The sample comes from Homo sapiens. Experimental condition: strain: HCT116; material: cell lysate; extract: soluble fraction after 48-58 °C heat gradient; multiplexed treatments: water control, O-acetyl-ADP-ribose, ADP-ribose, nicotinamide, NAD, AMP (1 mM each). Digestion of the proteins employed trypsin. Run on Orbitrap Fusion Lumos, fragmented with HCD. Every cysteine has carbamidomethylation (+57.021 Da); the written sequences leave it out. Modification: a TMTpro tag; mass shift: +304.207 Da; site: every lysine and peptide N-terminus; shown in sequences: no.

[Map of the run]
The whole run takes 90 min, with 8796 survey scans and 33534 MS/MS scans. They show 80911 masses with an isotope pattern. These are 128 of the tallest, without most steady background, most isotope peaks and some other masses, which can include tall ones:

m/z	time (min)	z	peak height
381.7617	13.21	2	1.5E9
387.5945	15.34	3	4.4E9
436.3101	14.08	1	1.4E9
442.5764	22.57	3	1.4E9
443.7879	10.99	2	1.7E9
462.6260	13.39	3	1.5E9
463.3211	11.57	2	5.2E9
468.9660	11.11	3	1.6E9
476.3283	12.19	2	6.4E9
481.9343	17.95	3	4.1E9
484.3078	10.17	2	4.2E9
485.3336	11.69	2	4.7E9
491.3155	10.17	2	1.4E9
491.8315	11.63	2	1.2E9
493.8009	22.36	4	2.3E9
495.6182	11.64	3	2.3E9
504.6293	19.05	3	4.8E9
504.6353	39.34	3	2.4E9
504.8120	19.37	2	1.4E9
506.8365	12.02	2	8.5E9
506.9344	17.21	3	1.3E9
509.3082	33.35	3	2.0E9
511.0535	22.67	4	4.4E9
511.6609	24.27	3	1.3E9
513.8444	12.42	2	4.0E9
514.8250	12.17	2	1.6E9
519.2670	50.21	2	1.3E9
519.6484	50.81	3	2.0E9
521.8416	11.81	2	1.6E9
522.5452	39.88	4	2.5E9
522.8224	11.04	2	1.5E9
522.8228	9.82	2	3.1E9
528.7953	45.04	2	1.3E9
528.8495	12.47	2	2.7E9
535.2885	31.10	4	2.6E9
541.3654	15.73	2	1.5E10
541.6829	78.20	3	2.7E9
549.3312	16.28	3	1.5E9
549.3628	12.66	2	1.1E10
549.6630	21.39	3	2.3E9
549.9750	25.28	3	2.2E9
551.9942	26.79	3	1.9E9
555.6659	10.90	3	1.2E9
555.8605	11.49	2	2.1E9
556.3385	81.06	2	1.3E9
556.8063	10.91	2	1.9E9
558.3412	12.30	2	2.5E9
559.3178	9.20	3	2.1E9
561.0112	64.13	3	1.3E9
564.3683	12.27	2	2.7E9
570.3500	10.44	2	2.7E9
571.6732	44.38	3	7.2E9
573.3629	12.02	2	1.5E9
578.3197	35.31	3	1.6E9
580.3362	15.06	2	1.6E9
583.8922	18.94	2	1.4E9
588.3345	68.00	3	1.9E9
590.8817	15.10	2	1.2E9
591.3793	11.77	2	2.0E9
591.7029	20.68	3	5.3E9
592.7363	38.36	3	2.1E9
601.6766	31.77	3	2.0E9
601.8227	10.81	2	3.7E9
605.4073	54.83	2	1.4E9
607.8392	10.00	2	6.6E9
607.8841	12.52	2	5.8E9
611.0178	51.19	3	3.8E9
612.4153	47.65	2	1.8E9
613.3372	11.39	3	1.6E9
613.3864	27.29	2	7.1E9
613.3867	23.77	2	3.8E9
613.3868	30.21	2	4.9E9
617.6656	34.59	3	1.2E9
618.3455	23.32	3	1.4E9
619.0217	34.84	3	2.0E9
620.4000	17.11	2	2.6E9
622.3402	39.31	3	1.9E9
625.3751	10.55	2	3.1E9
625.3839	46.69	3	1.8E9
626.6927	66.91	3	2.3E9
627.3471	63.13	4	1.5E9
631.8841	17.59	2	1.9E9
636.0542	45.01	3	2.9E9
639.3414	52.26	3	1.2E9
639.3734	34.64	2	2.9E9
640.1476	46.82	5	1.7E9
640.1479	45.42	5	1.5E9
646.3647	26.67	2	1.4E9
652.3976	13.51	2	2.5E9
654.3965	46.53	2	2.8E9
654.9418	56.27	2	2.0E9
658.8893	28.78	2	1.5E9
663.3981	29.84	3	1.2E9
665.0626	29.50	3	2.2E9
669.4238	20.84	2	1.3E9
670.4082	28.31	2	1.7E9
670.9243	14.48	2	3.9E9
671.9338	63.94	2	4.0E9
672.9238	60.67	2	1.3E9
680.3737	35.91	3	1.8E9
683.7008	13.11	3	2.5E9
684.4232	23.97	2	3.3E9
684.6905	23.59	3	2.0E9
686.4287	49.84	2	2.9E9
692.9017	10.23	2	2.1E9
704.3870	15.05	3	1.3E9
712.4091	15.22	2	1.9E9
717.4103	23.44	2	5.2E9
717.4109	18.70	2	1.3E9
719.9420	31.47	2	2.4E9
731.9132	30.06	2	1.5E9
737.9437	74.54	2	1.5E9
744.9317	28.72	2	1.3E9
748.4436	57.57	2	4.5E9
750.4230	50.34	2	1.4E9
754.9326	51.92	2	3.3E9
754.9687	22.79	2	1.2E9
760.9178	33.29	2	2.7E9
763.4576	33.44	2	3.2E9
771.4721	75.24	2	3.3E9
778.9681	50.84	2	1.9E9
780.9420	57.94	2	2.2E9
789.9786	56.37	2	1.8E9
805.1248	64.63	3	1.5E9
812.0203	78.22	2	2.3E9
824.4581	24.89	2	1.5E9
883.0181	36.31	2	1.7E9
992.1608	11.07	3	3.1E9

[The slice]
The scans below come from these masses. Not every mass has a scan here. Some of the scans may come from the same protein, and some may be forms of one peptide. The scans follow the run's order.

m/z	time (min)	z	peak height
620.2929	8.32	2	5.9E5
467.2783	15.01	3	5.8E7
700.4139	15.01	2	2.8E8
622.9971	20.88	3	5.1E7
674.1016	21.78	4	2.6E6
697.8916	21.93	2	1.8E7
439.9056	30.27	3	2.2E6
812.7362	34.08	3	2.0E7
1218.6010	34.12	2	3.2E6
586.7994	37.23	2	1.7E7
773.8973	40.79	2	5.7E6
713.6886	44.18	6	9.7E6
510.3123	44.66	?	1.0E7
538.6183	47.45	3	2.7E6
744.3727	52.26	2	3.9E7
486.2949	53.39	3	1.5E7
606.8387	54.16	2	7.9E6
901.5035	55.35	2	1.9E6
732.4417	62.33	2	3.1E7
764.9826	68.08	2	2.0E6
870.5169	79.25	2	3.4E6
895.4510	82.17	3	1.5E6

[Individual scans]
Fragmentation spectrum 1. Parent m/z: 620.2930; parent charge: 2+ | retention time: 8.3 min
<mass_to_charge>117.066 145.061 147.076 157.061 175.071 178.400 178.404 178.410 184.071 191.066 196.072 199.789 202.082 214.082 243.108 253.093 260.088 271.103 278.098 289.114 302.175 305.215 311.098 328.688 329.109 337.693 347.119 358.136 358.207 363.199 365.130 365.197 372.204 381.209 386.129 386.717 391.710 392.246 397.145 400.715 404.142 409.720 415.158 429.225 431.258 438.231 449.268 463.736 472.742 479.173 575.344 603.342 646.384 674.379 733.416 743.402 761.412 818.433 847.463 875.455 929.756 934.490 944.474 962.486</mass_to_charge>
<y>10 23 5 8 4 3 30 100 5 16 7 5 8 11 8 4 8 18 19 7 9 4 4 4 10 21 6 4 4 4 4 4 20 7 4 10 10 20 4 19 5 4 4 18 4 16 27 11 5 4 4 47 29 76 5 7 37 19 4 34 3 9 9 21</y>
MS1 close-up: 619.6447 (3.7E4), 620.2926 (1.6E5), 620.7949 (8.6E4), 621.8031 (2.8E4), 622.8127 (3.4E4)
Fragment assignments: 117.066 internal SG-CO; 145.061 internal SG; 147.076 internal SS-CO; 157.061 internal SS-H2O; 175.071 internal SS; 184.071 internal SGG-H2O; 191.066 y2; 202.082 internal SGG; 260.088 y3-H2O; 278.098 y3; 289.114 internal SGGS; 305.215 cleaved tag; 347.119 y4-H2O; 365.130 y4; 392.246 b1; 404.142 y5-H2O; 431.258 b2-H2O; 449.268 b2; 479.173 y6; 575.344 a4; 603.342 b4; 646.384 a5; 674.379 b5; 733.416 a6; 743.402 b6-H2O; 761.412 b6; 818.433 b7; 847.463 a8; 875.455 b8; 934.490 a9; 944.474 b9-H2O; 962.486 b9
First choice: SGPGASGGSSGD [0.99]

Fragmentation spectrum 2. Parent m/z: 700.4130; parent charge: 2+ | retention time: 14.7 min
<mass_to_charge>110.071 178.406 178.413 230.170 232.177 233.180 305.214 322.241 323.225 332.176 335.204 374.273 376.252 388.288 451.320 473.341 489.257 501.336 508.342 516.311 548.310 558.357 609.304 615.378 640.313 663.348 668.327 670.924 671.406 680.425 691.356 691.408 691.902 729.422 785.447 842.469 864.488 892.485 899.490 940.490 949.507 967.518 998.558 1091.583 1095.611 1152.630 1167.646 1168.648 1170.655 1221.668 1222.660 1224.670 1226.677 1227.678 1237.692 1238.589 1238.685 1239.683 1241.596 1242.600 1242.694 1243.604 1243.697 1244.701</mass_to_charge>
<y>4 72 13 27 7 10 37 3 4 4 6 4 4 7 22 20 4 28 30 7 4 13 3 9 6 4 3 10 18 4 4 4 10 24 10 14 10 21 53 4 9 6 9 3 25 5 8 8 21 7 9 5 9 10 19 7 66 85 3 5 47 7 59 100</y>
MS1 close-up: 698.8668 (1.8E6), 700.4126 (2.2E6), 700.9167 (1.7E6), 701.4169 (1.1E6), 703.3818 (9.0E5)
Fragment assignments: 305.214 cleaved tag; 374.273 a1; 451.320 y1; 473.341 a2; 501.336 b2; 508.342 y2; 558.357 b3; 615.378 b4; 671.406 y3; 691.408 precursor-H2O++; 691.902 precursor-NH3++; 729.422 b5; 785.447 y4; 842.469 y5; 864.488 a6; 892.485 b6; 899.490 y6; 949.507 b7; 998.558 y7
First choice: PVGGNYGK [0.99]

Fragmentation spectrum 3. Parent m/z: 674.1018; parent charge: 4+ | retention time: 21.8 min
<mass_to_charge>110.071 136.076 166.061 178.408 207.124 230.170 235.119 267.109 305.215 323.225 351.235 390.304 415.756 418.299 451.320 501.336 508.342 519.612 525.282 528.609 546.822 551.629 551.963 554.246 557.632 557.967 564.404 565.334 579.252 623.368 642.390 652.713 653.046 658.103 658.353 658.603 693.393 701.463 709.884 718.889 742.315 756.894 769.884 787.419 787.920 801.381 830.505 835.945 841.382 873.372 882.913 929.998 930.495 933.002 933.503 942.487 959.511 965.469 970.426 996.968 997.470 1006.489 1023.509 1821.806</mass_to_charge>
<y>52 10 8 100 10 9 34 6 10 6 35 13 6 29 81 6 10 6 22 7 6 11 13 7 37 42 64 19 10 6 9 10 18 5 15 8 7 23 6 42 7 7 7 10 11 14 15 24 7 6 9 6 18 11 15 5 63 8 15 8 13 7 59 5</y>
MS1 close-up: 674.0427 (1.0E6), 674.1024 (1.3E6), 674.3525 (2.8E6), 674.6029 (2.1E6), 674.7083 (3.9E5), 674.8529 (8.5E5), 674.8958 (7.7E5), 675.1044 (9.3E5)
Fragment assignments: 110.071 imm H; 136.076 imm Y; 207.124 internal PH-CO; 235.119 internal PH; 267.109 internal EH; 305.215 cleaved tag; 351.235 y3++; 390.304 a1; 415.756 y4++; 418.299 b1; 451.320 y1; 501.336 b2-CH4SO; 525.282 y10+++; 546.822 y6++; 557.632 y11+++; 557.967 y11+++ 13C; 564.404 y2; 565.334 b2; 579.252 internal PHSQE; 658.103 precursor-CH4SO++++; 658.353 precursor-CH4SO++++ 13C; 658.603 precursor-CH4SO++++ 13C2; 693.393 b3; 701.463 y3; 709.884 y9-H2O++; 718.889 y9++; 742.315 internal PHSQEY; 787.419 y10++; 787.920 y10++ 13C; 801.381 b11++; 830.505 y4; 835.945 y11++; 882.913 b12++; 959.511 b6-CH4SO; 996.968 b14++; 997.470 b14++ 13C; 1006.489 b6-NH3; 1023.509 b6
First choice: IM(ox)QNTDPHSQEYVEHLK [0.99]

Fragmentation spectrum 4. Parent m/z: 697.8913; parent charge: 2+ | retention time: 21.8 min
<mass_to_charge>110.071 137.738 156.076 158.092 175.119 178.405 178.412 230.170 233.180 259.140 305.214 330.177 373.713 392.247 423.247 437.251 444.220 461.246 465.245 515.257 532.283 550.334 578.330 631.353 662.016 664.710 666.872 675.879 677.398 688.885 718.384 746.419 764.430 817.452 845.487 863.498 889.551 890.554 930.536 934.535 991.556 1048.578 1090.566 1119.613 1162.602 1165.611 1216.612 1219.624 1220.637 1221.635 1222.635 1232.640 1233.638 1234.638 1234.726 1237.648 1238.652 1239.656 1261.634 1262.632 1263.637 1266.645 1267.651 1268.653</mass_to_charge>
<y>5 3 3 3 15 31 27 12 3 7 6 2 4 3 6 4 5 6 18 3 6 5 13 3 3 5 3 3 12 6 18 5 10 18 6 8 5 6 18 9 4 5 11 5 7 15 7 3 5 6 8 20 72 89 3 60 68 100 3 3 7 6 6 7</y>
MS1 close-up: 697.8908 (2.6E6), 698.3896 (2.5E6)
Fragment assignments: 158.092 y1-NH3; 175.119 y1; 259.140 y2-NH3; 305.214 cleaved tag; 330.177 y3-NH3; 437.251 a1; 444.220 y5-NH3; 461.246 y5; 465.245 b1; 515.257 y6-NH3; 532.283 y6; 550.334 a2; 578.330 b2; 631.353 y7; 677.398 b3; 688.885 precursor-H2O++; 718.384 y8; 746.419 b4-H2O; 764.430 b4; 817.452 y9; 845.487 b5-H2O; 863.498 b5; 930.536 y10; 934.535 b6; 991.556 b7; 1048.578 b8; 1119.613 b9
First choice: CIVSVAGGATR [0.99]

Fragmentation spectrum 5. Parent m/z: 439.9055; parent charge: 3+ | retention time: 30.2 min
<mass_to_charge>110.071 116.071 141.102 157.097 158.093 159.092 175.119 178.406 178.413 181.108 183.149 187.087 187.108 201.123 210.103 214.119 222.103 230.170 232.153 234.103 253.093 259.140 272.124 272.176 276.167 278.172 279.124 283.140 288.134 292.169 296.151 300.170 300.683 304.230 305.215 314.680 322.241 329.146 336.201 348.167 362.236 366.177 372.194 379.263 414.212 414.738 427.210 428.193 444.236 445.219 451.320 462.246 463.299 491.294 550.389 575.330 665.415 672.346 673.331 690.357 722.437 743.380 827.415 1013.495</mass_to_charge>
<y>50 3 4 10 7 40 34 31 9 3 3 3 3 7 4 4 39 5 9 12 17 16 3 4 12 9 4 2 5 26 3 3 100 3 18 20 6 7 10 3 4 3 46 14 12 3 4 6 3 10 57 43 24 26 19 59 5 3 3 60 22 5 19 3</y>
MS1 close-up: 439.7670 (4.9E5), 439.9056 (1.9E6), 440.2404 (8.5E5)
Fragment assignments: 110.071 imm H; 158.093 y1-NH3; 159.092 imm W; 175.119 y1; 253.093 internal HD; 259.140 y2-NH3; 272.176 internal IW-CO; 276.167 y2; 288.134 internal WT; 300.170 internal IW; 305.215 cleaved tag; 314.680 b2++; 366.177 internal HDI; 372.194 b3++; 414.212 y6++; 444.236 y3-H2O; 445.219 y3-NH3; 462.246 y3; 463.299 a1; 491.294 b1; 575.330 y4; 672.346 y5-H2O; 673.331 y5-NH3; 690.357 y5; 743.380 b3; 827.415 y6
First choice: WHDIWTR [0.99]

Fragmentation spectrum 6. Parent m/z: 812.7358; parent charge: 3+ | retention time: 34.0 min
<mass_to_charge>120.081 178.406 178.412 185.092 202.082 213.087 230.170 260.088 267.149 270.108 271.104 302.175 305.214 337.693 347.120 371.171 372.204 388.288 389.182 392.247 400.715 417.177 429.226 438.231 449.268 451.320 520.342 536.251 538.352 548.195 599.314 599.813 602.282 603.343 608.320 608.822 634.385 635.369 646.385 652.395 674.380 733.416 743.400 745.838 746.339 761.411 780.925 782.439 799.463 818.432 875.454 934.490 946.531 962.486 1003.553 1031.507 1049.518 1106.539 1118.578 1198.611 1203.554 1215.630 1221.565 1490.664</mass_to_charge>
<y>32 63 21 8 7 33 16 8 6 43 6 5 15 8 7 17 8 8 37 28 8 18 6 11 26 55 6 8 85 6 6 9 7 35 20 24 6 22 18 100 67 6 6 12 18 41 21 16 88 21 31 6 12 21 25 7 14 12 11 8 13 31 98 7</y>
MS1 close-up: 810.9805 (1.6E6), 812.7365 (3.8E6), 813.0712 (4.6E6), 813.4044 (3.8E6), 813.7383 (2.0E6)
Against scan 1, this peptide measures about 1196.61 Da heavier. Shared peaks include scan 1's b1, b2, b4, b5, b6, b7, b8 and b9.
Fragment assignments: 120.081 imm F; 185.092 internal DP-CO; 202.082 internal NS; 213.087 internal DP; 260.088 internal SGD; 270.108 internal GDP; 305.214 cleaved tag; 347.120 internal SSGD; 392.247 b1; 417.177 internal PDGF; 449.268 b2; 451.320 y1; 520.342 y2-H2O; 538.352 y2; 599.314 y8-H2O++; 599.813 y8-NH3++; 603.343 b4; 608.320 y8++; 608.822 y8++ 13C; 634.385 y3-H2O; 635.369 y3-NH3; 646.385 a5; 652.395 y3; 674.380 b5; 733.416 a6; 743.400 b6-H2O; 761.411 b6; 782.439 y4-NH3; 799.463 y4; 818.432 b7; 875.454 b8; 934.490 a9; 946.531 y5; 962.486 b9; 1003.553 y6; 1031.507 b10-H2O; 1049.518 b10; 1106.539 b11; 1118.578 y7; 1198.611 y8-NH3; 1203.554 b12-H2O; 1215.630 y8; 1221.565 b12; 1490.664 b15
First choice: SGPGASGGSSGDPDGFFNSK [0.99]

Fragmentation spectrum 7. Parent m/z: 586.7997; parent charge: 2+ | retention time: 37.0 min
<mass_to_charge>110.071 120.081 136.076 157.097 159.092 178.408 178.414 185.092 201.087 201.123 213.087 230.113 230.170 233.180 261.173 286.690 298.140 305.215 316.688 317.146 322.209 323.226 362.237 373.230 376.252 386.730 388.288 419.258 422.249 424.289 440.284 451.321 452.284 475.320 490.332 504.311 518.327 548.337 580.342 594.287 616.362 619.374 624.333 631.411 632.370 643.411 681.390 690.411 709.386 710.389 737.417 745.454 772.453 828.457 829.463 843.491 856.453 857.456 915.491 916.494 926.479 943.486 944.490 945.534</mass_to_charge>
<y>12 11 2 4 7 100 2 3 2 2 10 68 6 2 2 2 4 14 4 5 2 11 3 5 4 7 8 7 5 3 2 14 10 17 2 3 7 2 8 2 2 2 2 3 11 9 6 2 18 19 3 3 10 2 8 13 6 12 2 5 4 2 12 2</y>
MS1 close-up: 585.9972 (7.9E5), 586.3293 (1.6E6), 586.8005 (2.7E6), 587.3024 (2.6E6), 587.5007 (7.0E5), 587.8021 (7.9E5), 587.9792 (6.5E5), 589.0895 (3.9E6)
Fragment assignments: 120.081 imm F; 213.087 y2-NH3; 230.113 y2; 305.215 cleaved tag; 317.146 y3; 424.289 a1; 452.284 b1; 580.342 b2; 681.390 a3; 709.386 b3; 828.457 a4; 856.453 b4; 915.491 a5; 943.486 b5
First choice: FQEFSPN [0.95]

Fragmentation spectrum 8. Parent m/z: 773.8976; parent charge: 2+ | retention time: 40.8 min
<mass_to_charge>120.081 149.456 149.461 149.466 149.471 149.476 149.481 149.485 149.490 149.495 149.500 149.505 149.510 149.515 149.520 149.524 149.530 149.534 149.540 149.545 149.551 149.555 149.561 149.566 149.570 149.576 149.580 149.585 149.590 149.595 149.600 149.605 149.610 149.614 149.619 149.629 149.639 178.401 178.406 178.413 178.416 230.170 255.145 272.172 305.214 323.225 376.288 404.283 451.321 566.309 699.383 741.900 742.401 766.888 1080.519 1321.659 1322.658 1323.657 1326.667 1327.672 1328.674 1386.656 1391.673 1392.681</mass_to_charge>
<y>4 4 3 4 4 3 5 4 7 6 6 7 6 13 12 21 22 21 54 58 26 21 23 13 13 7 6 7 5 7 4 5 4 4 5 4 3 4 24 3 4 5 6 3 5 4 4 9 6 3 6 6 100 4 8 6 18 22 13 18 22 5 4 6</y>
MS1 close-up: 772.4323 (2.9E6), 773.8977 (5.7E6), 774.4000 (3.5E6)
Fragment assignments: 120.081 imm F; 255.145 y2-NH3; 272.172 y2; 305.214 cleaved tag; 376.288 a1; 404.283 b1; 566.309 y4; 741.900 precursor-CH4SO++
First choice: VAEEM(ox)TFFPR [0.90]

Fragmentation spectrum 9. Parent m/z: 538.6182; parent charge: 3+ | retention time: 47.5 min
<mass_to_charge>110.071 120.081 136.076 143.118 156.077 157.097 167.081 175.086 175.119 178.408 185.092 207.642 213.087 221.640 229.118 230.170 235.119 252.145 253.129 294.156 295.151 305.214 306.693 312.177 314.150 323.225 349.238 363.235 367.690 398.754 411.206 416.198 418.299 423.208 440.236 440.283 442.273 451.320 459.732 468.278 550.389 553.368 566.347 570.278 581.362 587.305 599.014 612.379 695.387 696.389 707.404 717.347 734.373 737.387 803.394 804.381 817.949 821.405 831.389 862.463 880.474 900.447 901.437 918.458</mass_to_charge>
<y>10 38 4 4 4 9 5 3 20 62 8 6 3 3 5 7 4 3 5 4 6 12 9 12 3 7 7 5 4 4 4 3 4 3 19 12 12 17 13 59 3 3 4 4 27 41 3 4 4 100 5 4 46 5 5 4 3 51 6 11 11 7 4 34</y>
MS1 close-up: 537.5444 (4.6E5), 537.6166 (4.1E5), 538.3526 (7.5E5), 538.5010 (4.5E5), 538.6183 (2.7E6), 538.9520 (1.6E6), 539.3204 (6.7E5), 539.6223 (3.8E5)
Fragment assignments: 110.071 imm H; 120.081 imm F; 136.076 imm Y; 157.097 internal PS-CO; 167.081 internal PS-H2O; 175.119 y1; 185.092 internal PS; 213.087 internal DP; 229.118 internal LD; 294.156 y4++; 295.151 y2-NH3; 305.214 cleaved tag; 312.177 y2; 367.690 y5++; 411.206 y6++; 423.208 y3-NH3; 440.236 y3; 440.283 a1; 459.732 y7++; 468.278 b1; 553.368 a2; 570.278 y4-NH3; 581.362 b2; 587.305 y4; 696.389 b3; 717.347 y5-NH3; 734.373 y5; 803.394 y6-H2O; 804.381 y6-NH3; 821.405 y6; 862.463 b5-H2O; 880.474 b5; 900.447 y7-H2O; 901.437 y7-NH3; 918.458 y7
First choice: YLDPSFFQHR [0.99]

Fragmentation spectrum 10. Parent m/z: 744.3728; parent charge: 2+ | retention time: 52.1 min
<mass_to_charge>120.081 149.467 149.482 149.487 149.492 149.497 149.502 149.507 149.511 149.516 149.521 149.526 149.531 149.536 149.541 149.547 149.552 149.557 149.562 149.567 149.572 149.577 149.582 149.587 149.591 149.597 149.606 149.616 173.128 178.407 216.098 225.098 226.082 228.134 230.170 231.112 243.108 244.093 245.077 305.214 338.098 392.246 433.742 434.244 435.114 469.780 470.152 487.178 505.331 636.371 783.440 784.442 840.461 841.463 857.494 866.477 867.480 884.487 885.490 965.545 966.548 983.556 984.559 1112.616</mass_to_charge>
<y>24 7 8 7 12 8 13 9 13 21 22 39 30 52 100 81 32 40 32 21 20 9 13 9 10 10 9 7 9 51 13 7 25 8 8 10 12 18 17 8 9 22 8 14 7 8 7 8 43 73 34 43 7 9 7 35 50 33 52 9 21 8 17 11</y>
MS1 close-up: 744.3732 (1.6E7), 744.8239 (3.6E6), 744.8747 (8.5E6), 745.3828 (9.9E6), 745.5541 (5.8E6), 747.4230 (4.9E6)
Fragment assignments: 120.081 imm F; 245.077 y2-H2O; 305.214 cleaved tag; 392.246 b1; 487.178 y4-H2O; 505.331 b2; 636.371 b3; 783.440 b4; 866.477 b5-H2O; 884.487 b5; 965.545 b6-H2O; 983.556 b6
First choice: SIMFTVQNED [0.99]

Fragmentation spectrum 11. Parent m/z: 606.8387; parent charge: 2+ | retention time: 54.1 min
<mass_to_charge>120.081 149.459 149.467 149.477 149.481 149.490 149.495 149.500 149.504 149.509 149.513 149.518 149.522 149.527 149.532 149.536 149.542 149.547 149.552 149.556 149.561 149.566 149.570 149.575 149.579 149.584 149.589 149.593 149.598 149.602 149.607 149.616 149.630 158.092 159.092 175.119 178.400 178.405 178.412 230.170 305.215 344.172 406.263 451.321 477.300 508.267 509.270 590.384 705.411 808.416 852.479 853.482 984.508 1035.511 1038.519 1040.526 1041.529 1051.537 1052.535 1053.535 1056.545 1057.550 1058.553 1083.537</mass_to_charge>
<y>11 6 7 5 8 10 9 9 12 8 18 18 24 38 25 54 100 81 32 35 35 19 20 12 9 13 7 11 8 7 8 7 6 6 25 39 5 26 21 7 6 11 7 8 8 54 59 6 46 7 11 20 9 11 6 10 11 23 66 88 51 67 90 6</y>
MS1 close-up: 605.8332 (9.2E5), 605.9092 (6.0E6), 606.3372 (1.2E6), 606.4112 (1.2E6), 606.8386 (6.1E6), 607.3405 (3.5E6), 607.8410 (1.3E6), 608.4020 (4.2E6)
Fragment assignments: 120.081 imm F; 158.092 y1-NH3; 159.092 imm W; 175.119 y1; 305.215 cleaved tag; 344.172 y2-NH3; 406.263 b1; 477.300 b2; 508.267 y3; 590.384 b3; 705.411 b4; 852.479 b5
First choice: TALDFWR [0.99]

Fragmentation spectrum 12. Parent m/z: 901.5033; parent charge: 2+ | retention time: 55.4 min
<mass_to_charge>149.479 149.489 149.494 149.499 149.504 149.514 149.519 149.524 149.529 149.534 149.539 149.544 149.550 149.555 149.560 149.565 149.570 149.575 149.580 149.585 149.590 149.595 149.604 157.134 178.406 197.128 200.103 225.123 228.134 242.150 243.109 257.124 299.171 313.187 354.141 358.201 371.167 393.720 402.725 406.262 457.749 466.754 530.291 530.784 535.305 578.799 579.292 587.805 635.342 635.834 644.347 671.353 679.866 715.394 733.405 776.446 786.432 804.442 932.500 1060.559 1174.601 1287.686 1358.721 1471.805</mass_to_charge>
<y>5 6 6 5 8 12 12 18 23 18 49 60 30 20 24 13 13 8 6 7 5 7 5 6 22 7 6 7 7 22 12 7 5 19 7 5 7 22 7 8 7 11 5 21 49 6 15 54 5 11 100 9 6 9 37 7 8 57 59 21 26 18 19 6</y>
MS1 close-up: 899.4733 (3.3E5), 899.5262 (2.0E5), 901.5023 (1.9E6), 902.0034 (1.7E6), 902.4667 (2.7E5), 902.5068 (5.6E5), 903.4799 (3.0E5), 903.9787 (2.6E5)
Fragment assignments: 299.171 internal NLA; 313.187 y3-H2O; 371.167 internal QQN; 406.262 b1; 535.305 b2; 715.394 b4-H2O; 733.405 b4; 776.446 a5; 786.432 b5-H2O; 804.442 b5; 932.500 b6; 1060.559 b7; 1174.601 b8; 1287.686 b9; 1358.721 b10; 1471.805 b11
First choice: TEPTAQQNLALQLA [0.99]

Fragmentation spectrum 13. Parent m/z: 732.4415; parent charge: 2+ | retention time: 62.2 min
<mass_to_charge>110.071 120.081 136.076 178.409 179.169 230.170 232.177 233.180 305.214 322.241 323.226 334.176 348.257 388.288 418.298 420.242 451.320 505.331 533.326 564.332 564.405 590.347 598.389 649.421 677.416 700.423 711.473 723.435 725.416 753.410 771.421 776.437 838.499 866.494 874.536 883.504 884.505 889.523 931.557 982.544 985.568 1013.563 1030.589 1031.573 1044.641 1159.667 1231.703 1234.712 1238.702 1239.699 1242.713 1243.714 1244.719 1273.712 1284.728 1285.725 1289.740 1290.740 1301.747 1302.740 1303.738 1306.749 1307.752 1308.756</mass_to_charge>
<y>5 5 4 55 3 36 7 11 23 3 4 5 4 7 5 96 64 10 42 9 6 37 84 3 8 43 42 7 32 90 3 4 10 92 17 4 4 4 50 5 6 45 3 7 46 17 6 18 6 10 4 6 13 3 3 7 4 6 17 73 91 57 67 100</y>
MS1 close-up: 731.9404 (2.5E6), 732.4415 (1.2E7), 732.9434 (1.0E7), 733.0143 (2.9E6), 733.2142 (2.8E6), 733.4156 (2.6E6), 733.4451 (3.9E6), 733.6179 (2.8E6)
Fragment assignments: 120.081 imm F; 136.076 imm Y; 305.214 cleaved tag; 334.176 internal IGY; 420.242 b1; 451.320 y1; 505.331 a2; 533.326 b2; 590.347 b3; 598.389 y2; 711.473 y3; 723.435 precursor-H2O++; 725.416 a4; 753.410 b4; 838.499 a5; 866.494 b5; 874.536 y4; 931.557 y5; 985.568 a6; 1013.563 b6; 1044.641 y6
First choice: DIGYIFK [0.99]

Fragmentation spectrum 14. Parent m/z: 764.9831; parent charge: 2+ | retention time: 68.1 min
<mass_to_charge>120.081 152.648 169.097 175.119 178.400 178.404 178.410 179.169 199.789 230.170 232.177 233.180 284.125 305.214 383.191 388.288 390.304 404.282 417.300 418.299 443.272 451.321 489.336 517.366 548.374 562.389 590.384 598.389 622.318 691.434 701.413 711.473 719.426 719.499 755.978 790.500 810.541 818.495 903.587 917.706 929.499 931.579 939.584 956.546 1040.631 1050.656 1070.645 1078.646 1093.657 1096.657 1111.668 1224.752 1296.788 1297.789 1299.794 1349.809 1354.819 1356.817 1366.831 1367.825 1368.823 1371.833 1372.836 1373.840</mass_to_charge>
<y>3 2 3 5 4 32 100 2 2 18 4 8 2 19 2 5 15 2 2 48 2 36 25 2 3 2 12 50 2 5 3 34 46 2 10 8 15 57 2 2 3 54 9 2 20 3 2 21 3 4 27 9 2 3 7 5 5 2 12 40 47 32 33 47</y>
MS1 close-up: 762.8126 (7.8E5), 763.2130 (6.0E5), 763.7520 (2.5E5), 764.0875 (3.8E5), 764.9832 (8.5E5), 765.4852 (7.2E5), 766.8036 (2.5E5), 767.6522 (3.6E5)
Fragment assignments: 120.081 imm F; 305.214 cleaved tag; 390.304 a1; 418.299 b1; 451.321 y1; 489.336 b2; 562.389 a3; 590.384 b3; 598.389 y2; 691.434 a4; 701.413 b4-H2O; 711.473 y3; 719.426 b4; 755.978 precursor-H2O++; 790.500 a5; 810.541 y4; 818.495 b5; 903.587 a6; 931.579 b6; 939.584 y5; 1040.631 y6; 1050.656 a7; 1078.646 b7; 1093.657 y7-H2O; 1111.668 y7
First choice: LATEVIFK [0.95]

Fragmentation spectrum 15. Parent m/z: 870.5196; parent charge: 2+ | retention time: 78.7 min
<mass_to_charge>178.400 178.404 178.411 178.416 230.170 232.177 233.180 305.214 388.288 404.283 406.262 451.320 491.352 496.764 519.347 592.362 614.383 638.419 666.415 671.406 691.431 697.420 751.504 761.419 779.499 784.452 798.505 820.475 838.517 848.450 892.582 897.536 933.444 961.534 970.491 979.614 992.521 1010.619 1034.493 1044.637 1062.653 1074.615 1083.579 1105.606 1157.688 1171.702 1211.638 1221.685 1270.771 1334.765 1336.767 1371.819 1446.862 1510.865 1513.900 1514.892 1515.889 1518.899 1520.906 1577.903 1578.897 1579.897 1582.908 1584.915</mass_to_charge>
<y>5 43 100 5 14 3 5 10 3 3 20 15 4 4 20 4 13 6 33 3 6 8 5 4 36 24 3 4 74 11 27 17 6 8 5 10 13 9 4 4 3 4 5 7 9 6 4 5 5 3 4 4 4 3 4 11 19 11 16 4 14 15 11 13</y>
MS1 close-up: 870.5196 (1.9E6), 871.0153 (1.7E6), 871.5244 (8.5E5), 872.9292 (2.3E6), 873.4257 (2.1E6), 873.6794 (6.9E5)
Fragment assignments: 305.214 cleaved tag; 406.262 b1; 451.320 y1; 491.352 a2; 519.347 b2; 614.383 y2; 638.419 a3; 666.415 b3; 697.420 y3-CH4SO; 751.504 a4; 761.419 y3; 779.499 b4; 784.452 y4-CH4SO; 838.517 precursor-CH4SO++; 848.450 y4; 892.582 b5; 897.536 y5-CH4SO; 961.534 y5; 979.614 b6; 1010.619 y6-CH4SO; 1062.653 b7-CH4SO; 1074.615 y6; 1157.688 y7-CH4SO; 1221.685 y7; 1270.771 y8-CH4SO; 1334.765 y8
First choice: TIFIISM(ox)YK [0.99]

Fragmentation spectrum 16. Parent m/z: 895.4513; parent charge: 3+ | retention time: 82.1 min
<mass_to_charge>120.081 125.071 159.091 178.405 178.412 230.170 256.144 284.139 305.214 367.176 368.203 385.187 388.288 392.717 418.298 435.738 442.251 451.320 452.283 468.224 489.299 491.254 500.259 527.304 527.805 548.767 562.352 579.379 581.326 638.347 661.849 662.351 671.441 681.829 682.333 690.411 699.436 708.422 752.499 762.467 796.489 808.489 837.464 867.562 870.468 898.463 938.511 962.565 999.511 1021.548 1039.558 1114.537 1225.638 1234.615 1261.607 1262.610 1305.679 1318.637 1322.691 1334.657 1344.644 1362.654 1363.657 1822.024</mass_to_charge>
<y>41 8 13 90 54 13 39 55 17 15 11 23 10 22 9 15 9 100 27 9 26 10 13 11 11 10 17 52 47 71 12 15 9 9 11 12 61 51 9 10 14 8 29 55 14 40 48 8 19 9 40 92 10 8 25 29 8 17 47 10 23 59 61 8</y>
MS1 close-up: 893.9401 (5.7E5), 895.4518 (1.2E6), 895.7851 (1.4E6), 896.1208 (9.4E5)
Fragment assignments: 120.081 imm F; 159.091 imm W; 256.144 internal PW-CO; 284.139 internal PW; 305.214 cleaved tag; 367.176 internal TPW-H2O; 385.187 internal TPW; 451.320 y1; 452.283 b1; 562.352 y2-NH3; 579.379 y2; 581.326 b2; 638.347 b3; 661.849 y8++; 662.351 y8++ 13C; 690.411 y3-H2O; 708.422 y3; 837.464 y4; 870.468 a5; 898.463 b5; 938.511 y5; 999.511 b6; 1021.548 y6-H2O; 1039.558 y6; 1114.537 b7; 1225.638 y7; 1261.607 b8; 1262.610 b8 13C; 1322.691 y8; 1334.657 a9; 1344.644 b9-H2O; 1362.654 b9; 1363.657 b9 13C
First choice: FEGPYTDFTPWTTEEQK [0.99]

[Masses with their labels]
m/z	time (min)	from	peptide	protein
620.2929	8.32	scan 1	SGPGASGGSSGD	EFNB1
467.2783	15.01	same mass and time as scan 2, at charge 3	PVGGNYGK	EIF3CL (or a close relative)
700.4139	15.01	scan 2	PVGGNYGK	EIF3CL (or a close relative)
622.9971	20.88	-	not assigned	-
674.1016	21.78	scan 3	IM(ox)QNTDPHSQEYVEHLK	EIF3CL (or a close relative)
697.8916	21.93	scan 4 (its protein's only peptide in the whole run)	CIVSVAGGATR	RUSF1 (rests on one peptide)
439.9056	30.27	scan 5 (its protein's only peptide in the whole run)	WHDIWTR	NEMP1 (rests on one peptide)
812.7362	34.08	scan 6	SGPGASGGSSGDPDGFFNSK	EFNB1
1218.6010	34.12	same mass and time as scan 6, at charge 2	SGPGASGGSSGDPDGFFNSK	EFNB1
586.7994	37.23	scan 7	FQEFSPN	EFNB1 (or a close relative)
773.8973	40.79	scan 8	VAEEM(ox)TFFPR	TOR1B
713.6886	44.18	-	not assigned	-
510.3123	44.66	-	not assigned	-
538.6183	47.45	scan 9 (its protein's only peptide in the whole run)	YLDPSFFQHR	TM9SF3 (rests on one peptide)
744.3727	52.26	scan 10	SIMFTVQNED	IL18
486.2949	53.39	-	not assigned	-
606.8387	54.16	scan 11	TALDFWR	TOR1B
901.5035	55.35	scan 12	TEPTAQQNLALQLA	EIF3CL (or a close relative)
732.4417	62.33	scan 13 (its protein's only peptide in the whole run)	DIGYIFK	RB1 (rests on one peptide)
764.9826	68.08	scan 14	LATEVIFK	TOR1B (or a close relative)
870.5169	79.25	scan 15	TIFIISM(ox)YK	IL18
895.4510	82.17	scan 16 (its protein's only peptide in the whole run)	FEGPYTDFTPWTTEEQK	DNAJC2 (rests on one peptide)

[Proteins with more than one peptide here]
- Scans 1, 6 and 7: 3 peptides of Ephrin-B1 (EFNB1, P98172). These scans cover residues 114-120 and 218-237 of its 346 residues. 1 of the peptides could also come from a close relative.
- Scans 2, 3 and 12: 3 peptides of Eukaryotic translation initiation factor 3 subunit C-like protein (EIF3CL, B5ME19). These scans cover residues 26-33, 459-475 and 848-861 of its 914 residues. Each could also come from a close relative.
- Scans 8, 11 and 14: 3 peptides of Torsin-1B (TOR1B, O14657). These scans cover residues 81-88, 224-230 and 307-316 of its 336 residues. 1 of the peptides could also come from a close relative.
- Scans 10 and 15: 2 peptides of Interleukin-18 (IL18, Q14116). These scans cover residues 81-89 and 184-193 of its 193 residues.